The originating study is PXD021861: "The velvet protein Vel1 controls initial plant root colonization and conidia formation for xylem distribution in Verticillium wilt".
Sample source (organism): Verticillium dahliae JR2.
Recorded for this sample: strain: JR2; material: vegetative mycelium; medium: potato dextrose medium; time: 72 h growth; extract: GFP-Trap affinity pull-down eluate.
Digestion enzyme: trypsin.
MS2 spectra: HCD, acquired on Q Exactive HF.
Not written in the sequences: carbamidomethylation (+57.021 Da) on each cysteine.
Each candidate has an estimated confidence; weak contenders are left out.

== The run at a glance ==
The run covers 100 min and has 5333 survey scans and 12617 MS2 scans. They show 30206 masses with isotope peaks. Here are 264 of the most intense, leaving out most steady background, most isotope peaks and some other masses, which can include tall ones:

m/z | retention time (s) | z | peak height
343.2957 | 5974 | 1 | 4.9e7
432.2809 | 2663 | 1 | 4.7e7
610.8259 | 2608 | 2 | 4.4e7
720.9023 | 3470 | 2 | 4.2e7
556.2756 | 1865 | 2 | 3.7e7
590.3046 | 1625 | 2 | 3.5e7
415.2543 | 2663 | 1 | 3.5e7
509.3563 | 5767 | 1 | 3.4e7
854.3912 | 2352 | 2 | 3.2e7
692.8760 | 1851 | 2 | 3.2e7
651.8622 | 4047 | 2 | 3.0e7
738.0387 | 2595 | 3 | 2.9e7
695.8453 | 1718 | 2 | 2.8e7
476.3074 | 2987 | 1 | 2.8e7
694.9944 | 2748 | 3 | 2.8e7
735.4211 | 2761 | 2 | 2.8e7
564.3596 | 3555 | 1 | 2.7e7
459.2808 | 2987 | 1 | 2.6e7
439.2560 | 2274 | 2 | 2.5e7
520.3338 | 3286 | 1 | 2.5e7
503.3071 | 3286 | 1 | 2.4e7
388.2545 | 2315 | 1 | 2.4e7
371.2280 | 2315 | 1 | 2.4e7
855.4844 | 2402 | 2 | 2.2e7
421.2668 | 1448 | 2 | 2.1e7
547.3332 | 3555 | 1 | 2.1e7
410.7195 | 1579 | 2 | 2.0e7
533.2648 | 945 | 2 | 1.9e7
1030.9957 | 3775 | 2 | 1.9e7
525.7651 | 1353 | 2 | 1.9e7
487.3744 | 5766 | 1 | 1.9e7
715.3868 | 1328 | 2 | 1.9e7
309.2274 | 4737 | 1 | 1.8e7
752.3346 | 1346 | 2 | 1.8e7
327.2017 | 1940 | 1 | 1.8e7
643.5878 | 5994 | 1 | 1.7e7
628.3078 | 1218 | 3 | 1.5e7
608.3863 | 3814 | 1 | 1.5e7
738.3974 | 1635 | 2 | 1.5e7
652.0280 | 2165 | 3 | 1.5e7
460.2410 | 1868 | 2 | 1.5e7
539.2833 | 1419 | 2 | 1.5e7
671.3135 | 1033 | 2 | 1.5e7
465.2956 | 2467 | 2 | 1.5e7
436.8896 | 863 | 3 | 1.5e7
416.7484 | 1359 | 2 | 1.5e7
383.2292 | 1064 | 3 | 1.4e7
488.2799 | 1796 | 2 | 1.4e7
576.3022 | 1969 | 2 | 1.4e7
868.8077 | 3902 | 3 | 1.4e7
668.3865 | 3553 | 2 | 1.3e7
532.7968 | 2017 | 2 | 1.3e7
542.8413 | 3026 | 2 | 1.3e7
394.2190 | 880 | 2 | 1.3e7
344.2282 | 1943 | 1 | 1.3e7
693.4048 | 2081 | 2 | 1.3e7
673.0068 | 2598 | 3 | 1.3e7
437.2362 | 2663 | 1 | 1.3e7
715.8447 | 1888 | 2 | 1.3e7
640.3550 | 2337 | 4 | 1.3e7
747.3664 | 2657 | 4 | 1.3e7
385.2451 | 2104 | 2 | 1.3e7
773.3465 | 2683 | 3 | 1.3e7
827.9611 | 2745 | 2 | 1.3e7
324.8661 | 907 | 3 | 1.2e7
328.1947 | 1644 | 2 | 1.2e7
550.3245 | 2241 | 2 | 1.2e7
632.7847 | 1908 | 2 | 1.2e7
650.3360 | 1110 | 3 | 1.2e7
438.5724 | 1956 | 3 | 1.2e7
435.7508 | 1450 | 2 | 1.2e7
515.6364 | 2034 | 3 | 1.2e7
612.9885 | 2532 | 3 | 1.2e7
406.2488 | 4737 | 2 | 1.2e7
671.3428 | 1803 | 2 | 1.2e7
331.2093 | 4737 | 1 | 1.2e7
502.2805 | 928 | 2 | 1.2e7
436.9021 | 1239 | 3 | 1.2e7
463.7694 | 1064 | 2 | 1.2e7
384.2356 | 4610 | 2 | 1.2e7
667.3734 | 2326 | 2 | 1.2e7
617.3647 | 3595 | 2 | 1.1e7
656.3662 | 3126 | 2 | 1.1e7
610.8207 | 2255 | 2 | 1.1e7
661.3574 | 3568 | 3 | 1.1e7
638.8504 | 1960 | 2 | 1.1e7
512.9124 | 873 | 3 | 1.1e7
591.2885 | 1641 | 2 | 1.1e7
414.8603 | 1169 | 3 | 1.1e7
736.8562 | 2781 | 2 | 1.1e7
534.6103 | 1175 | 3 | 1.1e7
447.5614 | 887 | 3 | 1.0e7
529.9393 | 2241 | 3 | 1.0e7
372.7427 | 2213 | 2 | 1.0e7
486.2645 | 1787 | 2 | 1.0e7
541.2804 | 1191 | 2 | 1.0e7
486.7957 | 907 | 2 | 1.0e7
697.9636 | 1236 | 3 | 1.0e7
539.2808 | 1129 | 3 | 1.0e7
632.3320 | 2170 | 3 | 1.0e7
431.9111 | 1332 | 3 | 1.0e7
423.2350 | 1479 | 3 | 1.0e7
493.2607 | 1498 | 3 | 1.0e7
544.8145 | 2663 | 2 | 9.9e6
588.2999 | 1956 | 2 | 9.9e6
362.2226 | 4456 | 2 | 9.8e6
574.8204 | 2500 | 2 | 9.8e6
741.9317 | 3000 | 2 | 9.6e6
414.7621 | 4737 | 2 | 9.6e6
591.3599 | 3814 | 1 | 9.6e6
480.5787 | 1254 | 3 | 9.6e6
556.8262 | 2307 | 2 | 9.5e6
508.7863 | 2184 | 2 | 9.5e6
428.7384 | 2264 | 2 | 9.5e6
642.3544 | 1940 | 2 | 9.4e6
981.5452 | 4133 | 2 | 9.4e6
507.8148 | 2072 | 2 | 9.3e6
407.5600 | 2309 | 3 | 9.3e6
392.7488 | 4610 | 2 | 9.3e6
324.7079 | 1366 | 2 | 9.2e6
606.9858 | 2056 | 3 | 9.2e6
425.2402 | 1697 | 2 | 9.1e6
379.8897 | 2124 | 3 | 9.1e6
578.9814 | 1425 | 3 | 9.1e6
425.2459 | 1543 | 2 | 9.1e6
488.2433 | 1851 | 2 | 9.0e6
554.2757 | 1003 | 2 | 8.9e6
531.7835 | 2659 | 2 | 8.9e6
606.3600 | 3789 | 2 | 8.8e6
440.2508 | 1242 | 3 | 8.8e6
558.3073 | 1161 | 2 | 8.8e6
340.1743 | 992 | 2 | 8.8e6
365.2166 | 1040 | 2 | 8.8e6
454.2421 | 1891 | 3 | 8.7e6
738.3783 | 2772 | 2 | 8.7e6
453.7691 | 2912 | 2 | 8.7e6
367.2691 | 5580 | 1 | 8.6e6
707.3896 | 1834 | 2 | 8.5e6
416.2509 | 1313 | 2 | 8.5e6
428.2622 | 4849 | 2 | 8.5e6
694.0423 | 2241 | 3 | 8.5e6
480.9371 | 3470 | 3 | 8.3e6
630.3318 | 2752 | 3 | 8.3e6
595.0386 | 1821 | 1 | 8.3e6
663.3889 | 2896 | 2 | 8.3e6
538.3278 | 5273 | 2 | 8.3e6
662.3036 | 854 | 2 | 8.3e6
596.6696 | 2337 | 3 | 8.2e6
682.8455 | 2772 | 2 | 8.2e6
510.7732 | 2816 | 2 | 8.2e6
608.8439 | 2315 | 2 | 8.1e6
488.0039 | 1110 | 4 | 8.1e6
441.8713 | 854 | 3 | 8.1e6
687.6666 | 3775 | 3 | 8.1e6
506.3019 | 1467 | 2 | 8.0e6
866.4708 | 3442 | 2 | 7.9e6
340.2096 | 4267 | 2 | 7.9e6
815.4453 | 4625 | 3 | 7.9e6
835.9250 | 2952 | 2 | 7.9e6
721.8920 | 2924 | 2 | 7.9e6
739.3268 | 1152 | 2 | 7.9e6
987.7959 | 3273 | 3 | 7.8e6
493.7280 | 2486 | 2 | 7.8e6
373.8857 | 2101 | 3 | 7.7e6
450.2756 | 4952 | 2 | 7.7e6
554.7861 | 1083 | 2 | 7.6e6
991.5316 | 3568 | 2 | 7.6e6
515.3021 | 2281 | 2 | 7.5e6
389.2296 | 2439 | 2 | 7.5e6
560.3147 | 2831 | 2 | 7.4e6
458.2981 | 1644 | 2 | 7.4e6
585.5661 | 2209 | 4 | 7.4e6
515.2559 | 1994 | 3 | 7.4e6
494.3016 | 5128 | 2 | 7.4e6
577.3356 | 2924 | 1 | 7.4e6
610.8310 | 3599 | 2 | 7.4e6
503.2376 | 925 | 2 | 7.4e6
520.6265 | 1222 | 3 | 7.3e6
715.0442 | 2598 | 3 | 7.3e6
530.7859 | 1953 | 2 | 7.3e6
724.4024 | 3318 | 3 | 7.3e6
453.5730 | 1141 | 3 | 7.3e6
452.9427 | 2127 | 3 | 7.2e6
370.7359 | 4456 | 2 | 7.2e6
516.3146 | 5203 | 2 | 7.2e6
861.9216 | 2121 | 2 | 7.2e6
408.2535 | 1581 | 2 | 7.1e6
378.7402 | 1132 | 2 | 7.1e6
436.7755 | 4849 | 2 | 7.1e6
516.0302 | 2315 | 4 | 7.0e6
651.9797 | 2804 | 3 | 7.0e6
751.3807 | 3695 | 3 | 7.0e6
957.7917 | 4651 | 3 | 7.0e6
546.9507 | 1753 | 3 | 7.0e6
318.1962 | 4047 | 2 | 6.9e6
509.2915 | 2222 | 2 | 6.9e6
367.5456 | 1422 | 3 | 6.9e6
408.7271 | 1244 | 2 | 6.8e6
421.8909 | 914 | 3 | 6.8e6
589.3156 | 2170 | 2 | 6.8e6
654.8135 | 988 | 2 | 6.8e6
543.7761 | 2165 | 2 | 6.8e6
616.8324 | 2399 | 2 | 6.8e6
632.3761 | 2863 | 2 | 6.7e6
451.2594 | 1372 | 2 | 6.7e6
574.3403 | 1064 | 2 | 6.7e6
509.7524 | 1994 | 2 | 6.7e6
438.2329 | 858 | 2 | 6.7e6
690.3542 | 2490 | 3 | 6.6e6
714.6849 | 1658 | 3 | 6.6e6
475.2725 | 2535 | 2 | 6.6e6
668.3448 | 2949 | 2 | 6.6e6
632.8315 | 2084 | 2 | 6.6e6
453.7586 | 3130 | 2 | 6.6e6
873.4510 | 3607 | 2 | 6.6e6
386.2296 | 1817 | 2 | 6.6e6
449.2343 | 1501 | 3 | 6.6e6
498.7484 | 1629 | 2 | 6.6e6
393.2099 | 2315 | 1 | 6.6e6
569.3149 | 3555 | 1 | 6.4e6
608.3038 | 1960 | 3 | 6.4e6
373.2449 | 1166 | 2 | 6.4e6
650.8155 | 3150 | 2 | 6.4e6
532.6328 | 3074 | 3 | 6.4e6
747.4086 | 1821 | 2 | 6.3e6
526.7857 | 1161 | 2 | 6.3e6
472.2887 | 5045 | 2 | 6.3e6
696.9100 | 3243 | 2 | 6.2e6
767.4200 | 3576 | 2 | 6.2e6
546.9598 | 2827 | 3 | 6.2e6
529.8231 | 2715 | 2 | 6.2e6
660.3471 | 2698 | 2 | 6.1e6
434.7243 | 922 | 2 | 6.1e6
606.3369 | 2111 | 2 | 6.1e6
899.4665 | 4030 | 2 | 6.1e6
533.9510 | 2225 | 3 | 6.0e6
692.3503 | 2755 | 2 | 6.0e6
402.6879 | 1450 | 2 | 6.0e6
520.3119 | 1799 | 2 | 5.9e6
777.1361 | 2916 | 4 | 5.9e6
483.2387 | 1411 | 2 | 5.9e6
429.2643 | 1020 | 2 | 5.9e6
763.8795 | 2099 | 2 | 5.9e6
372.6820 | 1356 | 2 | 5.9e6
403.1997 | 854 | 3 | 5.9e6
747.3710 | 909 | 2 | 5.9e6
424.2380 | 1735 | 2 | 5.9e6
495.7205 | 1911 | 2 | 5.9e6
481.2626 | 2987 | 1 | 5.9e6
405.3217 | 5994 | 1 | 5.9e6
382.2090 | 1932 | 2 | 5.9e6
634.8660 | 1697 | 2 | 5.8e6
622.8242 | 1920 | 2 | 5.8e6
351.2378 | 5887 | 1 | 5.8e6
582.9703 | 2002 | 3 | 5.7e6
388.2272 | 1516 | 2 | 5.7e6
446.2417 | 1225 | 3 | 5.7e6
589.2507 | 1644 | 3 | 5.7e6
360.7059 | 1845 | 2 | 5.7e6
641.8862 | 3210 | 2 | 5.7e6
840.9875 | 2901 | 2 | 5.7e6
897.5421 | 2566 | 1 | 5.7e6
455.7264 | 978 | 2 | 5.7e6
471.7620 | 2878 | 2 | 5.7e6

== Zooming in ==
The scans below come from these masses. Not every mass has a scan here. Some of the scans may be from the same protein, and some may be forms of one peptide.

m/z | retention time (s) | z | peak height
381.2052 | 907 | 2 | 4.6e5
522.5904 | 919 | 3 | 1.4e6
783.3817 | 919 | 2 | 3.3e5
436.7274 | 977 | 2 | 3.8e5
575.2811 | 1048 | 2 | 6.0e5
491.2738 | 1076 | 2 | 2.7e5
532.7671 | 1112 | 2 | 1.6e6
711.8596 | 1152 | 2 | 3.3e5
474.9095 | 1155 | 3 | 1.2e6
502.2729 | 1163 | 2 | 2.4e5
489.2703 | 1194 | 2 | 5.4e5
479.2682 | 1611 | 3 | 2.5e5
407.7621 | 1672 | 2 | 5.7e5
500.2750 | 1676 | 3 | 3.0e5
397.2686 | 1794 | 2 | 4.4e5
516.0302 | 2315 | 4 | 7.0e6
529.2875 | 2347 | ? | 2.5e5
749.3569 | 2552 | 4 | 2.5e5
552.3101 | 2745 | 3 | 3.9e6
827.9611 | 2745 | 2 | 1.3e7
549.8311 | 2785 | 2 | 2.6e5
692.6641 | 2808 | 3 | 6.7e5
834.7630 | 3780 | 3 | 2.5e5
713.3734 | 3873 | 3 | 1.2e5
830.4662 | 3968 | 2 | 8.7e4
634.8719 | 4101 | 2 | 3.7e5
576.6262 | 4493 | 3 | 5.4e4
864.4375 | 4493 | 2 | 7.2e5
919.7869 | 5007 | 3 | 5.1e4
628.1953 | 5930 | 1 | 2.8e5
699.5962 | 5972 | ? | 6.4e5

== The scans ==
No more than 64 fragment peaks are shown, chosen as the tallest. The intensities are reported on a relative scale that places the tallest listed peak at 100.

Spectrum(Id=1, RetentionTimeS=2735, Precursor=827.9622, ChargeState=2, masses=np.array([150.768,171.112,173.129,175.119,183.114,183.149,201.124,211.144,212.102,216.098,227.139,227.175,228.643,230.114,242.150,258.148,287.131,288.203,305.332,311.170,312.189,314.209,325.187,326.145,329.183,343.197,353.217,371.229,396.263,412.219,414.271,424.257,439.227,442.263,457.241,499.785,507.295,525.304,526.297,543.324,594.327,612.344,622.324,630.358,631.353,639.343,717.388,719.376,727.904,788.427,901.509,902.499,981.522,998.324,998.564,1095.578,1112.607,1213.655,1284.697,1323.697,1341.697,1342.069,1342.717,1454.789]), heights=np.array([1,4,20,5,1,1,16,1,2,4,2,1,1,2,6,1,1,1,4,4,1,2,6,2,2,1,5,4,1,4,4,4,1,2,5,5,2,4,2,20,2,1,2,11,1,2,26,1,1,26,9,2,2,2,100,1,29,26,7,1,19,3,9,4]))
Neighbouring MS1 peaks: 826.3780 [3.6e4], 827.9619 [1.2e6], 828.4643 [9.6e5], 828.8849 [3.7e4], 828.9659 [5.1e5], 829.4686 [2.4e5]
Fragment annotation: 175.119: y1 +R, 288.203: y2 +I, 630.358: y6, 717.388: y7 +S, 788.427: y8 +A, 901.509: y9 +L, 998.564: y10 +P, 499.785: y10(2+), 1213.655: y12 +TN, 1284.697: y13 +A, 1341.697: y14 +G, 1454.789: y15 +L, 727.904: y15(2+), 201.124: b2 +SI, 314.209: b3 +L, 371.229: b4 +G, 442.263: b5 +A, 1112.607: b12, 526.297: y5-NH3, 612.344: y6-H2O, 1323.697: y14-H2O, 183.114: b2-H2O, 353.217: b4-H2O, 424.257: b5-H2O, 525.304: b6-H2O, 639.343: b7-H2O, 1095.578: b12-NH3, 173.129: a2, 414.271: a5, 171.112: internal LG, 183.149: internal PL-CO, 211.144: internal PL, 212.102: internal NP, 216.098: internal TN, 227.175: internal IL, 230.114: internal GAT, 242.150: internal LGA, 325.187: internal NPL, 343.197: internal LGAT
Proposed peptides: {"SILGATNPLASSPGTIR": "confident, 99%"}
From: Nucleoside diphosphate kinase (BJF96_g9368, A0AA44WAW7)

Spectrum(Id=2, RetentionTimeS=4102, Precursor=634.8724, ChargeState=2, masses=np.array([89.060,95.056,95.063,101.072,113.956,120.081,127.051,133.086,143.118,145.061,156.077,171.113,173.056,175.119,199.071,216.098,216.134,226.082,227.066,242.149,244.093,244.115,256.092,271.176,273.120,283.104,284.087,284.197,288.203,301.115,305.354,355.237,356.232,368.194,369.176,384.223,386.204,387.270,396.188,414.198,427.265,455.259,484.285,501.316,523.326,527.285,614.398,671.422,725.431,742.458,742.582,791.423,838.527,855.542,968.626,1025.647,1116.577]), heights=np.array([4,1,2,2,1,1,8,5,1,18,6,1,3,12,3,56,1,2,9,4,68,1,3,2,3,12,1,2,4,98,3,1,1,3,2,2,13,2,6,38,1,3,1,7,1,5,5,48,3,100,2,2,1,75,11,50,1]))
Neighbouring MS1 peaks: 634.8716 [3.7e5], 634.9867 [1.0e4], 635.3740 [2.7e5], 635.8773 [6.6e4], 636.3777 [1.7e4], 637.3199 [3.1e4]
Fragment annotation: nothing assigned
Proposed peptides: unknown

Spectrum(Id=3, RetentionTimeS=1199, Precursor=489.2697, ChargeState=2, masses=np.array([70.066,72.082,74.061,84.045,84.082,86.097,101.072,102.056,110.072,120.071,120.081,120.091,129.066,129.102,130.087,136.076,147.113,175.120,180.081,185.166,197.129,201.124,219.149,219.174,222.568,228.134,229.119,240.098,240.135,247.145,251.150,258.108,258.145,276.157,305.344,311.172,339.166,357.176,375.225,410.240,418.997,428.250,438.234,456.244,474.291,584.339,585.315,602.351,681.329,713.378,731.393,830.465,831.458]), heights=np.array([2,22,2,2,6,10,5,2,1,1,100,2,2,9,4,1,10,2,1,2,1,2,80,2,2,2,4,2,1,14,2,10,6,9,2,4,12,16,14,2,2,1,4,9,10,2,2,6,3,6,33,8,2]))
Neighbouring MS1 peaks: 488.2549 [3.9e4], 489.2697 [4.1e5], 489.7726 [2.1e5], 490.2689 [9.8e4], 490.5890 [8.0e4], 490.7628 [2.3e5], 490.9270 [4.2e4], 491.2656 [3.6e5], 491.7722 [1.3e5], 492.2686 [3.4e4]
Fragment annotation: 147.113: y1 +K, 276.157: y2 +E, 375.225: y3 +V, 474.291: y4 +V, 602.351: y5 +Q, 731.393: y6 +E, 830.465: y7 +V, 247.145: b2 +FV, 129.102: y1-H2O, 130.087: y1-NH3, 258.145: y2-H2O, 584.339: y5-H2O, 713.378: y6-H2O, 219.149: a2, 201.124: internal VE-CO, 228.134: internal QV, 229.119: internal VE, 240.098: internal EQ-H2O, 258.108: internal EQ, 339.166: internal VEQ-H2O, 357.176: internal VEQ, 456.244: internal VEQV, 72.082: imm V, 84.045: imm E-H2O, 84.082: imm K-NH3, 101.072: imm Q, 102.056: imm E, 120.081: imm F
Proposed peptides: {"FVEQVVEK": "confident, 99%"}
From: protein disulfide-isomerase (BJF96_g1461, A0A2J8E3Y0)

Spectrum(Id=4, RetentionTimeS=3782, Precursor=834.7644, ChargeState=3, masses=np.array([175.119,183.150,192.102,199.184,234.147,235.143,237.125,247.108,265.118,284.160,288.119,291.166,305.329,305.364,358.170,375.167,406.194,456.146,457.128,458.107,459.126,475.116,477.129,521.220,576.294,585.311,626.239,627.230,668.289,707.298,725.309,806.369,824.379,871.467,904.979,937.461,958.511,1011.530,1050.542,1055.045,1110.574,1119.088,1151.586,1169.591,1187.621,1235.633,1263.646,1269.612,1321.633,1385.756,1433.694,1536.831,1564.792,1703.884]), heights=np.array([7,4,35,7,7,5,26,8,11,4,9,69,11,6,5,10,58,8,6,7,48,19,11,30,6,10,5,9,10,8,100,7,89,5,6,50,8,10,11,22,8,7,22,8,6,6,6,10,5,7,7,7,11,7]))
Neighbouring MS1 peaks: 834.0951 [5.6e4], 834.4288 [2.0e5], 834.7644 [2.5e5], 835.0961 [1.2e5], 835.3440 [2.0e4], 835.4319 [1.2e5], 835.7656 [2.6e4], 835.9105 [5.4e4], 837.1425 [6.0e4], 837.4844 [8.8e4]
Fragment annotation: nothing assigned
Proposed peptides: not identified

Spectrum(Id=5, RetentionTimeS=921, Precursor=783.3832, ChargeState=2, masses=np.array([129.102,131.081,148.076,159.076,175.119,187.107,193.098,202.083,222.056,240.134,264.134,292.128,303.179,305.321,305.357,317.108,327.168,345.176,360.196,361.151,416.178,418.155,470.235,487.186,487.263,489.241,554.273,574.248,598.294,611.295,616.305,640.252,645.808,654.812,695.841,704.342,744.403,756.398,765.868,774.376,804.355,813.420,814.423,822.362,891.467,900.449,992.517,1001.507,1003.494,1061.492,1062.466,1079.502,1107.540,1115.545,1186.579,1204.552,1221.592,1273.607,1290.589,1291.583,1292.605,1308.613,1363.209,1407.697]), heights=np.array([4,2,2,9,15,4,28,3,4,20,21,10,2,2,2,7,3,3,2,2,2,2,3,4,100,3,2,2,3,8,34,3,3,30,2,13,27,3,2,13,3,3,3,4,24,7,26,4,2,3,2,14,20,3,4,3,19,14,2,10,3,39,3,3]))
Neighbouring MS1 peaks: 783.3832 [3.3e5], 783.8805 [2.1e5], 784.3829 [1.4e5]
Fragment annotation: 175.119: y1 +R, 303.179: y2 +Q, 487.263: y4 +PS, 616.305: y5 +E, 744.403: y6 +K, 891.467: y7 +F, 992.517: y8 +T, 1107.540: y9 +D, 554.273: y9(2+), 1221.592: y10 +N, 611.295: y10(2+), 1308.613: y11 +S, 654.812: y11(2+), 1407.697: y12 +V, 704.342: y12(2+), 159.076: b2 +GT, 345.176: b4 +VS, 574.248: b6 +ND, 822.362: b8 +TF, 1079.502: b10 +KE, 470.235: y4-NH3, 598.294: y5-H2O, 1204.552: y10-NH3, 1290.589: y11-H2O, 1291.583: y11-NH3, 645.808: y11-H2O(2+), 695.841: y12-NH3(2+), 240.134: b3-H2O, 327.168: b4-H2O, 804.355: b8-H2O, 1061.492: b10-H2O, 1062.466: b10-NH3, 131.081: a2, 774.376: precursor-H2O(2+), 187.107: internal VS, 202.083: internal SN, 317.108: internal SND, 416.178: internal VSND, 418.155: internal SNDT
Proposed peptides: {"GTVSNDTFKEPSQR": "confident, 99%"}
From: 60S ribosomal protein L27 (BJF96_g5048, A0A2J8EWI2)

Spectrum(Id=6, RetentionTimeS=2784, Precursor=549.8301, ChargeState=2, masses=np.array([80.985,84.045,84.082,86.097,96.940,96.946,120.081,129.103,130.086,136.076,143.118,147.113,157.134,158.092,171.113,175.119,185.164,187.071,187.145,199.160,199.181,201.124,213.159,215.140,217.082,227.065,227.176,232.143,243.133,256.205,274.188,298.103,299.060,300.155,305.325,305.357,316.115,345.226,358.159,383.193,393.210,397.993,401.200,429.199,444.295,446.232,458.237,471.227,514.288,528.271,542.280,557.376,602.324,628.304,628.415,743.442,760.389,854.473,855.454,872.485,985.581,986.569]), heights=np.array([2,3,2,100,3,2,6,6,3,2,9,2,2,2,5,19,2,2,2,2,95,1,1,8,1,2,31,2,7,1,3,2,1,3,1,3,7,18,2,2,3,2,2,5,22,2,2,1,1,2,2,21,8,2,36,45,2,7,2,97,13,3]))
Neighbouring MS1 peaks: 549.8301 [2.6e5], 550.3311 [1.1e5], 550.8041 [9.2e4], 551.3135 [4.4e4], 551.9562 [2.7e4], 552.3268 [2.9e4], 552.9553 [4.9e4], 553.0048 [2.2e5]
Fragment annotation: 175.119: y1 +R, 274.188: y2 +V, 345.226: y3 +A, 444.295: y4 +V, 557.376: y5 +L, 628.415: y6 +A, 743.442: y7 +D, 872.485: y8 +E, 985.581: y9 +L, 227.176: b2 +LL, 542.280: b5 +EDA, 158.092: y1-NH3, 854.473: y8-H2O, 855.454: y8-NH3, 199.181: a2, 514.288: a5, 143.118: internal VA-CO, 171.113: internal VA, 185.164: internal LV-CO, 187.071: internal DA, 213.159: internal LV, 215.140: internal LE-CO, 243.133: internal LE, 298.103: internal EDA-H2O, 300.155: internal DAL, 316.115: internal EDA, 358.159: internal LED, 429.199: internal LEDA, 84.045: imm E-H2O, 86.097: imm L/I
Proposed peptides: {"LLEDALVAVR": "confident, 99%"}
From: Vacuolar protein sorting-associated protein 35 (BJF96_g7708, A0A2J8BVZ7)

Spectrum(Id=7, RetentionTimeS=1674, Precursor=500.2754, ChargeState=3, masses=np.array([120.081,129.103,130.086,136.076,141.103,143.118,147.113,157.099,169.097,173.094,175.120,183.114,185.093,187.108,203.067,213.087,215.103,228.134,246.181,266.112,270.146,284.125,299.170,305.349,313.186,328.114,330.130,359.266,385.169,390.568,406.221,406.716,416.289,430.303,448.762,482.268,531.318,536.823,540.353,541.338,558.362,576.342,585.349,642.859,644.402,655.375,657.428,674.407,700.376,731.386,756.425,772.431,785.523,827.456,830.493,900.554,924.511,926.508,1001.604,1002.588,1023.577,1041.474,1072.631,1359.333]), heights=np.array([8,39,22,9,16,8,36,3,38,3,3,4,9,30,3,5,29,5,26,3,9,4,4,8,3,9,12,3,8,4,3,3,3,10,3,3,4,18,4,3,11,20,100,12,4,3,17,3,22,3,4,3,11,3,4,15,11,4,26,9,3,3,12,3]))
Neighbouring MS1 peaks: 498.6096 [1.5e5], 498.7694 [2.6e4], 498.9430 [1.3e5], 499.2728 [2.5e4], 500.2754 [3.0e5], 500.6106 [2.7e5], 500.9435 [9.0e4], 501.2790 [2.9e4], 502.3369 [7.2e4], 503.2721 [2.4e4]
Fragment annotation: 147.113: y1 +K, 246.181: y2 +V, 359.266: y3 +L, 430.303: y4 +A, 558.362: y5 +Q, 657.428: y6 +V, 785.523: y7 +K, 900.554: y8 +D, 1001.604: y9 +T, 1072.631: y10 +A, 536.823: y10(2+), 585.349: y11(2+) +P, 390.568: y11(3+), 642.859: y12(2+) +D, 700.376: y13(2+) +D, 215.103: b2 +VD, 330.130: b3 +D, 129.103: y1-H2O, 130.086: y1-NH3, 541.338: y5-NH3, 576.342: y11-H2O(2+), 187.108: a2, 141.103: internal PA-CO, 169.097: internal PA, 173.094: internal AT, 185.093: internal DP-CO, 213.087: internal DP, 228.134: internal VQ, 270.146: internal PAT, 284.125: internal DPA, 299.170: internal VQA, 313.186: internal QAL, 328.114: internal DDP
Proposed peptides: {"VDDPATDKVQALVK": "confident, 99%"}
From: Uncharacterized protein (BJF96_g6527, A0A2J8EW78)

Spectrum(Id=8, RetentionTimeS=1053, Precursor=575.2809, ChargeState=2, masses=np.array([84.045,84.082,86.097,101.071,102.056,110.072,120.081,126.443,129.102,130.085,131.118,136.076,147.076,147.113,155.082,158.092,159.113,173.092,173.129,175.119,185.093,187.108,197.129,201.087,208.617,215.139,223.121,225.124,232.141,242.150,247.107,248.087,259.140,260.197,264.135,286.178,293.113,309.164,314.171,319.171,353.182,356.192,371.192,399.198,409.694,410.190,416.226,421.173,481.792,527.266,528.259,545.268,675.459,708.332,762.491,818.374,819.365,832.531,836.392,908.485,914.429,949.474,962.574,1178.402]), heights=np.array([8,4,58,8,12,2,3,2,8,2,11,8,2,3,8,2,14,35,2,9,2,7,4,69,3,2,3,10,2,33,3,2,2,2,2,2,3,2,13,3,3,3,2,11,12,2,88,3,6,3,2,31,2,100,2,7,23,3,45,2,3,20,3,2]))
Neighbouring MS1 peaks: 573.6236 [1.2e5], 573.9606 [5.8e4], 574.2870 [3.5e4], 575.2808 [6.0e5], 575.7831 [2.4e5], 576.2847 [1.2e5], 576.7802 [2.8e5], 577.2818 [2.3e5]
Fragment annotation: 175.119: y1 +R, 232.141: y2 +G, 319.171: y3 +S, 416.226: y4 +P, 545.268: y5 +E, 708.332: y6 +Y, 836.392: y7 +Q, 949.474: y8 +I, 201.087: b2 +AE, 314.171: b3 +I, 158.092: y1-NH3, 399.198: y4-NH3, 264.135: y5-H2O(2+), 818.374: y7-H2O, 819.365: y7-NH3, 409.694: y7-H2O(2+), 410.190: y7-NH3(2+), 173.092: a2, 286.178: a3, 185.093: internal PS, 242.150: internal IQ, 293.113: internal YE, 353.182: internal EIQ-H2O, 371.192: internal EIQ, 421.173: internal QYE, 84.045: imm E-H2O, 86.097: imm L/I, 101.071: imm Q, 102.056: imm E, 136.076: imm Y
Proposed peptides: {"AEIQYEPSGR": "confident, 99%"}
From: RRM domain-containing protein (VDGE_09437, A0A444RJF3)

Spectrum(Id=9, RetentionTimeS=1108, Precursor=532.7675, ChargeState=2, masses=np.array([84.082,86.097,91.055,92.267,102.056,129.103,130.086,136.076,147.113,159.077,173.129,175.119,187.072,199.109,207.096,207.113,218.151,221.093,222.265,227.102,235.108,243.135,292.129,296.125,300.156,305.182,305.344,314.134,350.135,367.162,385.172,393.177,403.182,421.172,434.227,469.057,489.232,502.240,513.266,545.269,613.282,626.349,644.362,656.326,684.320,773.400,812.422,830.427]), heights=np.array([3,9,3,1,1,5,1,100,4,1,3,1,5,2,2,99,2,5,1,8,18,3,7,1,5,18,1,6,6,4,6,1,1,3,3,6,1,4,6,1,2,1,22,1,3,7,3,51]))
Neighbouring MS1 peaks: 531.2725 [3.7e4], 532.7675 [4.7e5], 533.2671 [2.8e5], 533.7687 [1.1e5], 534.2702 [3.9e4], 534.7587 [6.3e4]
Fragment annotation: 147.113: y1 +K, 218.151: y2 +A, 305.182: y3 +S, 434.227: y4 +E, 644.362: y6 +LP, 773.400: y7 +E, 830.427: y8 +G, 235.108: b2 +AY, 292.129: b3 +G, 421.172: b4 +E, 129.103: y1-H2O, 130.086: y1-NH3, 513.266: y5-H2O, 626.349: y6-H2O, 812.422: y8-H2O, 207.113: a2, 393.177: a4, 159.077: internal SA, 187.072: internal GE, 199.109: internal PE-CO, 221.093: internal YG, 227.102: internal PE, 243.135: internal EL, 296.125: internal PES-H2O, 300.156: internal GEL, 314.134: internal PES, 350.135: internal YGE, 385.172: internal PESA, 84.082: imm K-NH3, 86.097: imm L/I, 102.056: imm E, 136.076: imm Y
Proposed peptides: {"AYGELPESAK": "confident, 99%"}
From: Eukaryotic translation initiation factor 1A (BJF96_g3786, A0A2J8CMQ3)

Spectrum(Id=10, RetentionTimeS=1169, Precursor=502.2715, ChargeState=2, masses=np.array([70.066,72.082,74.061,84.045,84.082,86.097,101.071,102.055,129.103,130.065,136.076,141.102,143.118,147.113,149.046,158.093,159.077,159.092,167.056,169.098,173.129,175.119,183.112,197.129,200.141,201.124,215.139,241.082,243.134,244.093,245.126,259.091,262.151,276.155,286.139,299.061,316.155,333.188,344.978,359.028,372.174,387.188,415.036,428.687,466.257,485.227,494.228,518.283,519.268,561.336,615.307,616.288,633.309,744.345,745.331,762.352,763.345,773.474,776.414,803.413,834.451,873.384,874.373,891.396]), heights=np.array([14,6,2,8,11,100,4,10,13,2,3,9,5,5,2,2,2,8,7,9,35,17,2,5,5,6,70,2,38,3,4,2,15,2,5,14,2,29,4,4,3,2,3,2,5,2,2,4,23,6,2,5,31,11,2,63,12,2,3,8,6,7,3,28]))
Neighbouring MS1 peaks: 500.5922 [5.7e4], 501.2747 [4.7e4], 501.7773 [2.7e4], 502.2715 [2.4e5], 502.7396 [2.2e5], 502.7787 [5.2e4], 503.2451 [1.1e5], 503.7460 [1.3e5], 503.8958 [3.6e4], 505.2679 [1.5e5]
Fragment annotation: 147.113: y1 +K, 276.155: y2 +E, 518.283: y4 +IE, 803.413: y7 +DAV, 201.124: b2 +TV, 316.155: b3 +D, 387.188: b4 +A, 129.103: y1-H2O, 183.112: b2-H2O, 74.061: a1, 173.129: a2, 286.139: internal VDA, 72.082: imm V, 84.045: imm E-H2O, 84.082: imm K-NH3, 86.097: imm L/I, 102.055: imm E
Proposed peptides: {"TVDAVIEEK": "confident, 98%"}
From: Mitochondrial intermembrane space import and assembly protein 40 (BJF96_g5600, A0A2J8CX10)

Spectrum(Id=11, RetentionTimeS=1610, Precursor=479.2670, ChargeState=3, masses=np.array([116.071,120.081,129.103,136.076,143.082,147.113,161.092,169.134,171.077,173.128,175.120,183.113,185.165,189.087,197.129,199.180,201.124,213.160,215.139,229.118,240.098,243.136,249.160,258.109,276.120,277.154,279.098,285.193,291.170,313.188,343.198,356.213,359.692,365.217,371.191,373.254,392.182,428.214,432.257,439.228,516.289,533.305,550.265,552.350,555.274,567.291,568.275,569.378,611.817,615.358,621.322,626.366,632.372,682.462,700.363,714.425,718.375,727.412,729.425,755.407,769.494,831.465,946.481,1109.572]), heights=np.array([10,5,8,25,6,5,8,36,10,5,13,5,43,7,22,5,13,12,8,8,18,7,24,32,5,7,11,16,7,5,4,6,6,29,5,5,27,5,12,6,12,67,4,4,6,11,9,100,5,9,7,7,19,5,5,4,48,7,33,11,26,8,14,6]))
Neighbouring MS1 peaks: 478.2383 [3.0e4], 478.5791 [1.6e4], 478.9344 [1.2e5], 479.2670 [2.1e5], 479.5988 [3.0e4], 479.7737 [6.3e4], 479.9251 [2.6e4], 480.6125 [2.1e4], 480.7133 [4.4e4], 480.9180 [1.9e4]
Fragment annotation: 147.113: y1 +K, 291.170: y3 +SG, 621.322: y6 +SKD, 718.375: y7 +P, 359.692: y7(2+), 831.465: y8 +L, 946.481: y9 +D, 555.274: y10(2+) +Y, 611.817: y11(2+) +L, 213.160: b2 +VI, 129.103: y1-H2O, 700.363: y7-H2O, 185.165: a2, 313.188: internal PSK, 392.182: internal LYD, 428.214: internal PSKD, 136.076: imm Y
Proposed peptides: {"VILYDLPSKDSGK at M+1": "confident, 99%"}
From: Uncharacterized protein (BJF96_g6527, A0A2J8EW78)

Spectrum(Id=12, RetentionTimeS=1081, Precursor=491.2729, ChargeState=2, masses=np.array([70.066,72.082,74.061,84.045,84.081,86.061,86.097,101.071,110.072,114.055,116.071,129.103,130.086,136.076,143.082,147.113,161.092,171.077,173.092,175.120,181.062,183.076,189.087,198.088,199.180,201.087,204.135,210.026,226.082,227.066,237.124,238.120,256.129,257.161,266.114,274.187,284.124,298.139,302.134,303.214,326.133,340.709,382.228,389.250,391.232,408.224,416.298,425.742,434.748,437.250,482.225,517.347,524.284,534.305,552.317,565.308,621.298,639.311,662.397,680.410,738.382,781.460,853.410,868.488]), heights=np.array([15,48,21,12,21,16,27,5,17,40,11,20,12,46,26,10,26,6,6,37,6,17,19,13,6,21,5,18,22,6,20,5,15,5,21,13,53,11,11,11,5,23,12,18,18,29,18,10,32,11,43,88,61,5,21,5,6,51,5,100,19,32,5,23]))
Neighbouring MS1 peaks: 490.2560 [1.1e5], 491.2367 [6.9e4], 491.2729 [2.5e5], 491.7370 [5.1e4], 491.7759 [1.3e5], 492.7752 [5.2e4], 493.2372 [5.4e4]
Fragment annotation: 147.113: y1 +K, 303.214: y2 +R, 416.298: y3 +L, 517.347: y4 +T, 680.410: y5 +Y, 340.709: y5(2+), 781.460: y6 +T, 391.232: y6(2+), 868.488: y7 +S, 434.748: y7(2+), 114.055: b1 +[Acetyl]-A, 201.087: b2 +S, 302.134: b3 +T, 129.103: y1-H2O, 130.086: y1-NH3, 662.397: y5-H2O, 382.228: y6-H2O(2+), 425.742: y7-H2O(2+), 183.076: b2-H2O, 284.124: b3-H2O, 86.061: a1, 173.092: a2, 161.092: internal ST-CO, 171.077: internal ST-H2O, 189.087: internal ST, 534.305: internal YTLR, 74.061: imm T, 84.081: imm K-NH3, 86.097: imm L/I, 136.076: imm Y
Proposed peptides: {"[Acetyl]-ASTYTLRK": "confident, 99%"}
From: Inorganic pyrophosphatase (BJF96_g1998, A0A2J8CCJ2)

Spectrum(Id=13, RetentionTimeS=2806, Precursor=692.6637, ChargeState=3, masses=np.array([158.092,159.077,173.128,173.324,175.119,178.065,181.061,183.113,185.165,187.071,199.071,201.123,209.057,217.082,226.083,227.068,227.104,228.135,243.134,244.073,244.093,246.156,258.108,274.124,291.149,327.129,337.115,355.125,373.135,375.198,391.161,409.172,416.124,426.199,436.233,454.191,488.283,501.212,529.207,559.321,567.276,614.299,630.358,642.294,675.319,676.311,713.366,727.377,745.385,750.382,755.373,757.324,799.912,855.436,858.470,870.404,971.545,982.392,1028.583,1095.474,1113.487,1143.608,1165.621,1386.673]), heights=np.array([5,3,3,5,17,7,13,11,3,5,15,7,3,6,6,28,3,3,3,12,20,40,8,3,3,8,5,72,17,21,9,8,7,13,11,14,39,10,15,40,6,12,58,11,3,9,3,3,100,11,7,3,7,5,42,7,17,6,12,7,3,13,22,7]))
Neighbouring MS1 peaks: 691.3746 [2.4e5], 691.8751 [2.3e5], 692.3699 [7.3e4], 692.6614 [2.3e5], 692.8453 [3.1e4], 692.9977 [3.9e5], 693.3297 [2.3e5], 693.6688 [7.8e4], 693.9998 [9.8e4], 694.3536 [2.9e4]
Fragment annotation: nothing assigned
Proposed peptides: not identified

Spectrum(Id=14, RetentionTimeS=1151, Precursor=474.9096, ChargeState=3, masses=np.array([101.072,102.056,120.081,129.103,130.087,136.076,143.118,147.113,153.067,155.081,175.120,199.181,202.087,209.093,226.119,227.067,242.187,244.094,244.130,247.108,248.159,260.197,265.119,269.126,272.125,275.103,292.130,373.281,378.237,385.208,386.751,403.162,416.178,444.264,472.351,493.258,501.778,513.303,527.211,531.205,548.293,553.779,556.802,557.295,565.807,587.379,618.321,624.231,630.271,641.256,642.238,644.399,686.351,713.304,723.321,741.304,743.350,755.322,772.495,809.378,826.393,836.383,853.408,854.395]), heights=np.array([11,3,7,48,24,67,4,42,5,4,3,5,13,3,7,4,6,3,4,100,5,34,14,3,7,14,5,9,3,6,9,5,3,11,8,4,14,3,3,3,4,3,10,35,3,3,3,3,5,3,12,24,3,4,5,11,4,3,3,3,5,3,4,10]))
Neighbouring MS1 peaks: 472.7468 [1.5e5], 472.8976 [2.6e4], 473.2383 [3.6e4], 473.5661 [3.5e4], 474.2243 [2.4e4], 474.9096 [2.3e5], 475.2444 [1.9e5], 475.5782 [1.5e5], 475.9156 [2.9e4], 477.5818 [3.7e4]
Fragment annotation: 147.113: y1 +K, 260.197: y2 +L, 373.281: y3 +I, 472.351: y4 +V, 587.379: y5 +D, 644.399: y6 +G, 772.495: y7 +K, 386.751: y7(2+), 444.264: y8(2+) +D, 501.778: y9(2+) +D, 565.807: y10(2+) +Q, 129.103: y1-H2O, 130.087: y1-NH3, 242.187: y2-H2O, 378.237: y7-NH3(2+), 556.802: y10-H2O(2+), 557.295: y10-NH3(2+), 275.103: b2-H2O, 403.162: b3-H2O, 102.056: a1, 265.119: a2, 244.094: internal QD, 244.130: internal DK, 272.125: internal GDV, 292.130: internal YQ, 385.208: internal GDVI, 416.178: internal DDKG, 101.072: imm Q, 136.076: imm Y
Proposed peptides: {"EYQDDKGDVILK": "confident, 99%"}
From: Eukaryotic translation initiation factor 1A (BJF96_g3786, A0A2J8CMQ3)

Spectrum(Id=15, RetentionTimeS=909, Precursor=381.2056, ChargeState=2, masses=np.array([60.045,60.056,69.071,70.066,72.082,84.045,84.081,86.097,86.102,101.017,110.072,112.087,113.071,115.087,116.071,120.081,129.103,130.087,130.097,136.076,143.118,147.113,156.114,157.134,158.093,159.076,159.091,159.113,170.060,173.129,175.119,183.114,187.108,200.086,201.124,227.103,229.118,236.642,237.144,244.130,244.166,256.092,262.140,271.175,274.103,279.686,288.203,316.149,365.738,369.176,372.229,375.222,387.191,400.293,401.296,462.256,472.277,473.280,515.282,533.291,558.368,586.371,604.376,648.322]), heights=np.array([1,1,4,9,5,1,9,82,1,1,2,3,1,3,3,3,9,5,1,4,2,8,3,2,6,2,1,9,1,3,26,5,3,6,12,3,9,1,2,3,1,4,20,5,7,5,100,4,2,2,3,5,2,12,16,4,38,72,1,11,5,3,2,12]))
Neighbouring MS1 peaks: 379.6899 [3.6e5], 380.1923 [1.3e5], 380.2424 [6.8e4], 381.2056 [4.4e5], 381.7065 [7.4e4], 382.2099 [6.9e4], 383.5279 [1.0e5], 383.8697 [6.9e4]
Fragment annotation: 147.113: y1 +K, 262.140: y2 +D, 375.222: y3 +I, 462.256: y4 +S, 533.291: y5 +A, 648.322: y6 +D, 229.118: b2 +ID, 387.191: b4 +AS, 129.103: y1-H2O, 130.087: y1-NH3, 244.130: y2-H2O, 515.282: y5-H2O, 316.149: y6-NH3(2+), 369.176: b4-H2O, 201.124: a2, 256.092: internal DAS-H2O, 274.103: internal DAS, 60.045: imm S, 84.081: imm K-NH3, 86.097: imm L/I
Proposed peptides: {"IDASIDK": "confident, 99%"}
From: Inorganic pyrophosphatase (BJF96_g1998, A0A2J8CCJ2)

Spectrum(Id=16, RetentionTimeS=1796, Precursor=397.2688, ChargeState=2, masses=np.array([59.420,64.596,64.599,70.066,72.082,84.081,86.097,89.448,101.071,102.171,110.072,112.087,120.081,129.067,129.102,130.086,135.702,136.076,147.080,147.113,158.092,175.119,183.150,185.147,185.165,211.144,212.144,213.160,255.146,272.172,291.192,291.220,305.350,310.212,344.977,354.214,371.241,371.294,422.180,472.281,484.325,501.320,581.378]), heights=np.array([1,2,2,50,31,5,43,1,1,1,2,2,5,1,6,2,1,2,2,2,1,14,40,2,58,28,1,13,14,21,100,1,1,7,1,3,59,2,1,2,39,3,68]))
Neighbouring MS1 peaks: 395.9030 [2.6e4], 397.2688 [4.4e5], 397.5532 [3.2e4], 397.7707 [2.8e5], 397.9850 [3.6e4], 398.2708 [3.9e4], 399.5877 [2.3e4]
Fragment annotation: 175.119: y1 +R, 272.172: y2 +P, 371.241: y3 +V, 484.325: y4 +I, 581.378: y5 +P, 291.192: y5(2+), 213.160: b2 +VL, 310.212: b3 +P, 158.092: y1-NH3, 255.146: y2-NH3, 354.214: y3-NH3, 185.165: a2, 183.150: internal LP-CO, 211.144: internal LP, 70.066: imm P, 72.082: imm V, 86.097: imm L/I, 112.087: imm R-NH3
Proposed peptides: {"VLPIVPR": "confident, 99%"}
From: Coatomer subunit alpha (BJF96_g9004, A0AA45AI95)

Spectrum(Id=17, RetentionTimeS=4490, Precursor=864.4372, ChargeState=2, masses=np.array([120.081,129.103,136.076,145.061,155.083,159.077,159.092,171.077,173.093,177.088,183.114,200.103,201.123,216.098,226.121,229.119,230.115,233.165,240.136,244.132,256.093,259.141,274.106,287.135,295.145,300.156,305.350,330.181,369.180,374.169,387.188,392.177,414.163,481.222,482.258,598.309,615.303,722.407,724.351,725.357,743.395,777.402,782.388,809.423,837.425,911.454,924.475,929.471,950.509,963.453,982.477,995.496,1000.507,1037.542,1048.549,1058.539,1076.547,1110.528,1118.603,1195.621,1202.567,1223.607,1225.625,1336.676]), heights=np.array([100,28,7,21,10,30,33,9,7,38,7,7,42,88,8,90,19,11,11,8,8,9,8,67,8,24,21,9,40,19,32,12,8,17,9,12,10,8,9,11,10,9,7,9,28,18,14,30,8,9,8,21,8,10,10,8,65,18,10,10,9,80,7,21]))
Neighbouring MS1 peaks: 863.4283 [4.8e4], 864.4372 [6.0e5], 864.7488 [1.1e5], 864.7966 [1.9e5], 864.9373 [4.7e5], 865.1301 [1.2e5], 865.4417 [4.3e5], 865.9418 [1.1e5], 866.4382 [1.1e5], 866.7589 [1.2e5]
Fragment annotation: 177.088: y2 +AS, 392.177: y5 +SGA, 229.119: b2 +ID, 300.156: b3 +A, 387.188: b4 +S, 615.303: b6 +ID, 743.395: b7 +K, 929.471: b8 +W, 1076.547: b9 +F, 1223.607: b10 +F, 1336.676: b11 +I, 159.077: y2-H2O, 230.115: y3-H2O, 287.135: y4-H2O, 374.169: y5-H2O, 369.180: b4-H2O, 482.258: b5-H2O, 911.454: b8-H2O, 1058.539: b9-H2O, 201.123: a2, 1048.549: a9, 1195.621: a10, 145.061: internal SG, 200.103: internal GAA, 216.098: internal SGA, 244.132: internal DK, 256.093: internal DAS-H2O, 274.106: internal DAS, 295.145: internal FF, 481.222: internal WFF, 120.081: imm F, 159.092: imm W
Proposed peptides: {"IDASIDKWFFISGAAS": "confident, 99%"}
From: Inorganic pyrophosphatase (BJF96_g1998, A0A2J8CCJ2)

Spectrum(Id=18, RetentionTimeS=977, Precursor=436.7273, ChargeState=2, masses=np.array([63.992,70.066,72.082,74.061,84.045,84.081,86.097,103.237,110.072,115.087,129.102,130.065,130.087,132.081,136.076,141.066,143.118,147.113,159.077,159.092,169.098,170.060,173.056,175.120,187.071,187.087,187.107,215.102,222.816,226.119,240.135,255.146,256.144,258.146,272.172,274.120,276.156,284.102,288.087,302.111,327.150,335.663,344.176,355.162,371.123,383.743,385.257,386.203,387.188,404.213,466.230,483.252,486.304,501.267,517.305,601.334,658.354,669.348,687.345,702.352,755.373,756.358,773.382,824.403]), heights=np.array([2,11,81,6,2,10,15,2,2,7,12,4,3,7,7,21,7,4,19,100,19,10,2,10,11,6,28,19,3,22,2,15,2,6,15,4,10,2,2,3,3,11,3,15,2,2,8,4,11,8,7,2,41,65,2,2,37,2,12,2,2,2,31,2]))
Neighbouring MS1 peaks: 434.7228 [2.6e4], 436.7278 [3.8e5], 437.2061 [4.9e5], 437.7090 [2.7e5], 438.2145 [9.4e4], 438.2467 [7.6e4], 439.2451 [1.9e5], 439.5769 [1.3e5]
Fragment annotation: 175.120: y1 +R, 272.172: y2 +P, 385.257: y3 +L, 486.304: y4 +T, 601.334: y5 +D, 658.354: y6 +G, 773.382: y7 +D, 215.102: b2 +VD, 255.146: y2-NH3, 755.373: y7-H2O, 756.358: y7-NH3, 187.107: a2, 173.056: internal DG, 387.188: internal GDTL, 70.066: imm P, 72.082: imm V, 74.061: imm T, 86.097: imm L/I
Proposed peptides: {"VDGDTLPR": "confident, 99%"}
From: N-acetyltransferase domain-containing protein (BJF96_g5556, A0A2J8F955)

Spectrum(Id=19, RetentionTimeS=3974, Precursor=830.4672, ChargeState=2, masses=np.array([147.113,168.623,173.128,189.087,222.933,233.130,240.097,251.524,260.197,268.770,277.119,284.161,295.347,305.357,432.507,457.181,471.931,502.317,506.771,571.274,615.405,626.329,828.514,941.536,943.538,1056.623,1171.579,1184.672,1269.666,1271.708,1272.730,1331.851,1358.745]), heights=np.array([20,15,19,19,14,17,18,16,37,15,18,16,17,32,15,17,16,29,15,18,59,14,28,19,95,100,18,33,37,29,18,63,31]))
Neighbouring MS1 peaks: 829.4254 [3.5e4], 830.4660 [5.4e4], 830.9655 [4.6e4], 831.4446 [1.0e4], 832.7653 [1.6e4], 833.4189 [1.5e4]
Fragment annotation: 147.113: y1 +K, 260.197: y2 +L, 502.317: y4 +EI, 615.405: y5 +L, 828.514: y7 +NV, 943.538: y8 +D, 1056.623: y9 +L, 1184.672: y10 +Q, 1271.708: y11 +S, 1358.745: y12 +S, 284.161: b3-H2O, 173.128: a2, 189.087: internal ST
Proposed peptides: {"ISTSSQLDNVLEILK": "confident, 99%"}
From: Vacuolar protein sorting-associated protein 35 (BJF96_g7708, A0A2J8BVZ7)

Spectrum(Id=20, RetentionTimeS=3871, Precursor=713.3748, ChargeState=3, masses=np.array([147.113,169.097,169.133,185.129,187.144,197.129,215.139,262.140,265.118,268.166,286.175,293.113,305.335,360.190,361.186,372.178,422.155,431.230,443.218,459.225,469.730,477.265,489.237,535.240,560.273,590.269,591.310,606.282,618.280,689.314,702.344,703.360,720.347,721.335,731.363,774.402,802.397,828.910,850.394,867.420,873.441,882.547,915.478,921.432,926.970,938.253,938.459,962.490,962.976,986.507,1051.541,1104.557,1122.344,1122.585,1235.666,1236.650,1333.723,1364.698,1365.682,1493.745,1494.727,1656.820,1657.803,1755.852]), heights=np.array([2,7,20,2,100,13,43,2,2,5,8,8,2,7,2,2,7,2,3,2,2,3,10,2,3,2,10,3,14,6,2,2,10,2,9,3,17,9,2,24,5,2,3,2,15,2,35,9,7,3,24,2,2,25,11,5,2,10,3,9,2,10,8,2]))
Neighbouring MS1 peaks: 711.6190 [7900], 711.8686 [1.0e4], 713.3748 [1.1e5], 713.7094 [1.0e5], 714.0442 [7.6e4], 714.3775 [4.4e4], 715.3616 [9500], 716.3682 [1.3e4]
Fragment annotation: 147.113: y1 +K, 262.140: y2 +D, 477.265: y4 +SK, 591.310: y5 +N, 720.347: y6 +E, 867.420: y7 +F, 938.459: y8 +A, 469.730: y8(2+), 1051.541: y9 +L, 1122.585: y10 +A, 1235.666: y11 +L, 1364.698: y12 +E, 1493.745: y13 +E, 1656.820: y14 +Y, 828.910: y14(2+), 926.970: y16(2+) +PV, 962.490: y17(2+) +A, 215.139: b2 +TL, 286.175: b3 +A, 774.402: b7, 702.344: y6-H2O, 850.394: y7-NH3, 921.432: y8-NH3, 1104.557: y10-H2O, 197.129: b2-H2O, 268.166: b3-H2O, 187.144: a2, 169.097: internal AP, 185.129: internal LA, 265.118: internal YE-CO, 293.113: internal YE, 360.190: internal PVY, 372.178: internal EEL, 422.155: internal YEE, 431.230: internal APVY, 489.237: internal PVYE, 535.240: internal YEEL, 618.280: internal PVYEE, 731.363: internal PVYEEL
Proposed peptides: {"TLAPVYEELALAFENSKDK": "confident, 99%"}
From: protein disulfide-isomerase (BJF96_g1461, A0A2J8E3Y0)

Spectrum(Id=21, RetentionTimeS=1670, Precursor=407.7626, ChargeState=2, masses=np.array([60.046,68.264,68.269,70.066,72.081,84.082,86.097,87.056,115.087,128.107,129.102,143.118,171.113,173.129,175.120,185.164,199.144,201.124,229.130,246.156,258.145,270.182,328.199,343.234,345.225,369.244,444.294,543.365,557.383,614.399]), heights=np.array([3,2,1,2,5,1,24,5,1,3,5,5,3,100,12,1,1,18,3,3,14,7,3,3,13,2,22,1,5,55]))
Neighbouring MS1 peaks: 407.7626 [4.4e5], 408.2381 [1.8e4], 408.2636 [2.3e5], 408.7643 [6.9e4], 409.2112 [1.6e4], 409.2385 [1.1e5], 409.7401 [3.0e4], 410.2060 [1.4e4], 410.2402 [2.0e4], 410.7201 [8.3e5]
Fragment annotation: 175.120: y1 +R, 246.156: y2 +A, 345.225: y3 +V, 444.294: y4 +V, 557.383: y5 +L, 614.399: y6 +G, 201.124: b2 +SL, 258.145: b3 +G, 229.130: y2-NH3, 328.199: y3-NH3, 60.046: a1, 173.129: a2, 143.118: internal LG-CO, 171.113: internal LG, 199.144: internal VV, 270.182: internal GLV, 72.081: imm V, 86.097: imm L/I
Proposed peptides: {"SLGLVVAR": "confident, 99%"}
From: Sm domain-containing protein (BJF96_g10157, A0A2J8CNW5)

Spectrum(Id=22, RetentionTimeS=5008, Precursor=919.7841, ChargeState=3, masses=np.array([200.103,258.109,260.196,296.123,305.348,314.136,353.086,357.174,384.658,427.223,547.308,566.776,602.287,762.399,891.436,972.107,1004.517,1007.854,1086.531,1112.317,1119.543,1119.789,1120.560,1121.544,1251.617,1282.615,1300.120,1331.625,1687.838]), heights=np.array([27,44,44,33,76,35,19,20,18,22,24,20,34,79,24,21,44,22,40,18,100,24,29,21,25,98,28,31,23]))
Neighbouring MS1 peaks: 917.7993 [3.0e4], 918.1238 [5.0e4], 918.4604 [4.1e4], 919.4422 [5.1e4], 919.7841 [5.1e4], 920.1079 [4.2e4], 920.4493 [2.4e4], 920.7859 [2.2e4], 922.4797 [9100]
Fragment annotation: nothing assigned
Proposed peptides: unassigned

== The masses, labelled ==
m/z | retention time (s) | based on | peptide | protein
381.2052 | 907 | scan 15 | IDASIDK | Inorganic pyrophosphatase (A0A2J8CCJ2)
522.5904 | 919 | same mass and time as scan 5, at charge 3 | GTVSNDTFKEPSQR | 60S ribosomal protein L27 (A0A2J8EWI2)
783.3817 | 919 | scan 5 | GTVSNDTFKEPSQR | 60S ribosomal protein L27 (A0A2J8EWI2)
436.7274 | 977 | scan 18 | VDGDTLPR | N-acetyltransferase domain-containing protein (A0A2J8F955)
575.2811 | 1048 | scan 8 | AEIQYEPSGR | RRM domain-containing protein (A0A444RJF3)
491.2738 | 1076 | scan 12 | [Acetyl]-ASTYTLRK | Inorganic pyrophosphatase (A0A2J8CCJ2)
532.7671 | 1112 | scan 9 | AYGELPESAK | Eukaryotic translation initiation factor 1A (A0A2J8CMQ3)
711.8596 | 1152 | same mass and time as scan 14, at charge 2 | EYQDDKGDVILK | Eukaryotic translation initiation factor 1A (A0A2J8CMQ3)
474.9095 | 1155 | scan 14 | EYQDDKGDVILK | Eukaryotic translation initiation factor 1A (A0A2J8CMQ3)
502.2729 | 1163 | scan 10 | TVDAVIEEK | Mitochondrial intermembrane space import and assembly protein 40 (A0A2J8CX10)
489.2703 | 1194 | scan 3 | FVEQVVEK | protein disulfide-isomerase (A0A2J8E3Y0)
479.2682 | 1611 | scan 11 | VILYDLPSKDSGK at M+1 | Uncharacterized protein (A0A2J8EW78)
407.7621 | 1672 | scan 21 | SLGLVVAR | Sm domain-containing protein (A0A2J8CNW5)
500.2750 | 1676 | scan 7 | VDDPATDKVQALVK | Uncharacterized protein (A0A2J8EW78)
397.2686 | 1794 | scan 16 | VLPIVPR | Coatomer subunit alpha (A0AA45AI95)
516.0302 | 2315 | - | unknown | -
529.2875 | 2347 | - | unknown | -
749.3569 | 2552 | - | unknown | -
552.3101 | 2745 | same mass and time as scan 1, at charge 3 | SILGATNPLASSPGTIR | Nucleoside diphosphate kinase (A0AA44WAW7)
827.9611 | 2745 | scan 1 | SILGATNPLASSPGTIR | Nucleoside diphosphate kinase (A0AA44WAW7)
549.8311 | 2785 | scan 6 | LLEDALVAVR | Vacuolar protein sorting-associated protein 35 (A0A2J8BVZ7)
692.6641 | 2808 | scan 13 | unknown | -
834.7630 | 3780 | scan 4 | unknown | -
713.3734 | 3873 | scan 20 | TLAPVYEELALAFENSKDK | protein disulfide-isomerase (A0A2J8E3Y0)
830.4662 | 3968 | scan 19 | ISTSSQLDNVLEILK | Vacuolar protein sorting-associated protein 35 (A0A2J8BVZ7)
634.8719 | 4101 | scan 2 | unknown | -
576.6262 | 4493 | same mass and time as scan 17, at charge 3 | IDASIDKWFFISGAAS | Inorganic pyrophosphatase (A0A2J8CCJ2)
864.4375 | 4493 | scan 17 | IDASIDKWFFISGAAS | Inorganic pyrophosphatase (A0A2J8CCJ2)
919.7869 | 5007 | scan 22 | unknown | -
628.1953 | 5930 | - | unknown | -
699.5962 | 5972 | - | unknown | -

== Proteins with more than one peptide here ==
- Scans 3 and 20: 2 peptides of protein disulfide-isomerase (BJF96_g1461, A0A2J8E3Y0). These scans cover residues 55-73 and 357-364 of its 372 residues.
- Scans 6 and 19: 2 peptides of Vacuolar protein sorting-associated protein 35 (BJF96_g7708, A0A2J8BVZ7). These scans cover residues 14-23 and 552-566 of its 904 residues.
- Scans 7 and 11: 2 peptides of Uncharacterized protein (BJF96_g6527, A0A2J8EW78). These scans cover residues 5-17 and 101-114 of its 242 residues.
- Scans 9 and 14: 2 peptides of Eukaryotic translation initiation factor 1A (BJF96_g3786, A0A2J8CMQ3). These scans cover residues 83-94 and 105-114 of its 162 residues.
- Scans 12, 15 and 17: 3 peptides of Inorganic pyrophosphatase (BJF96_g1998, A0A2J8CCJ2). These scans cover residues 2-9 and 275-290 of its 290 residues.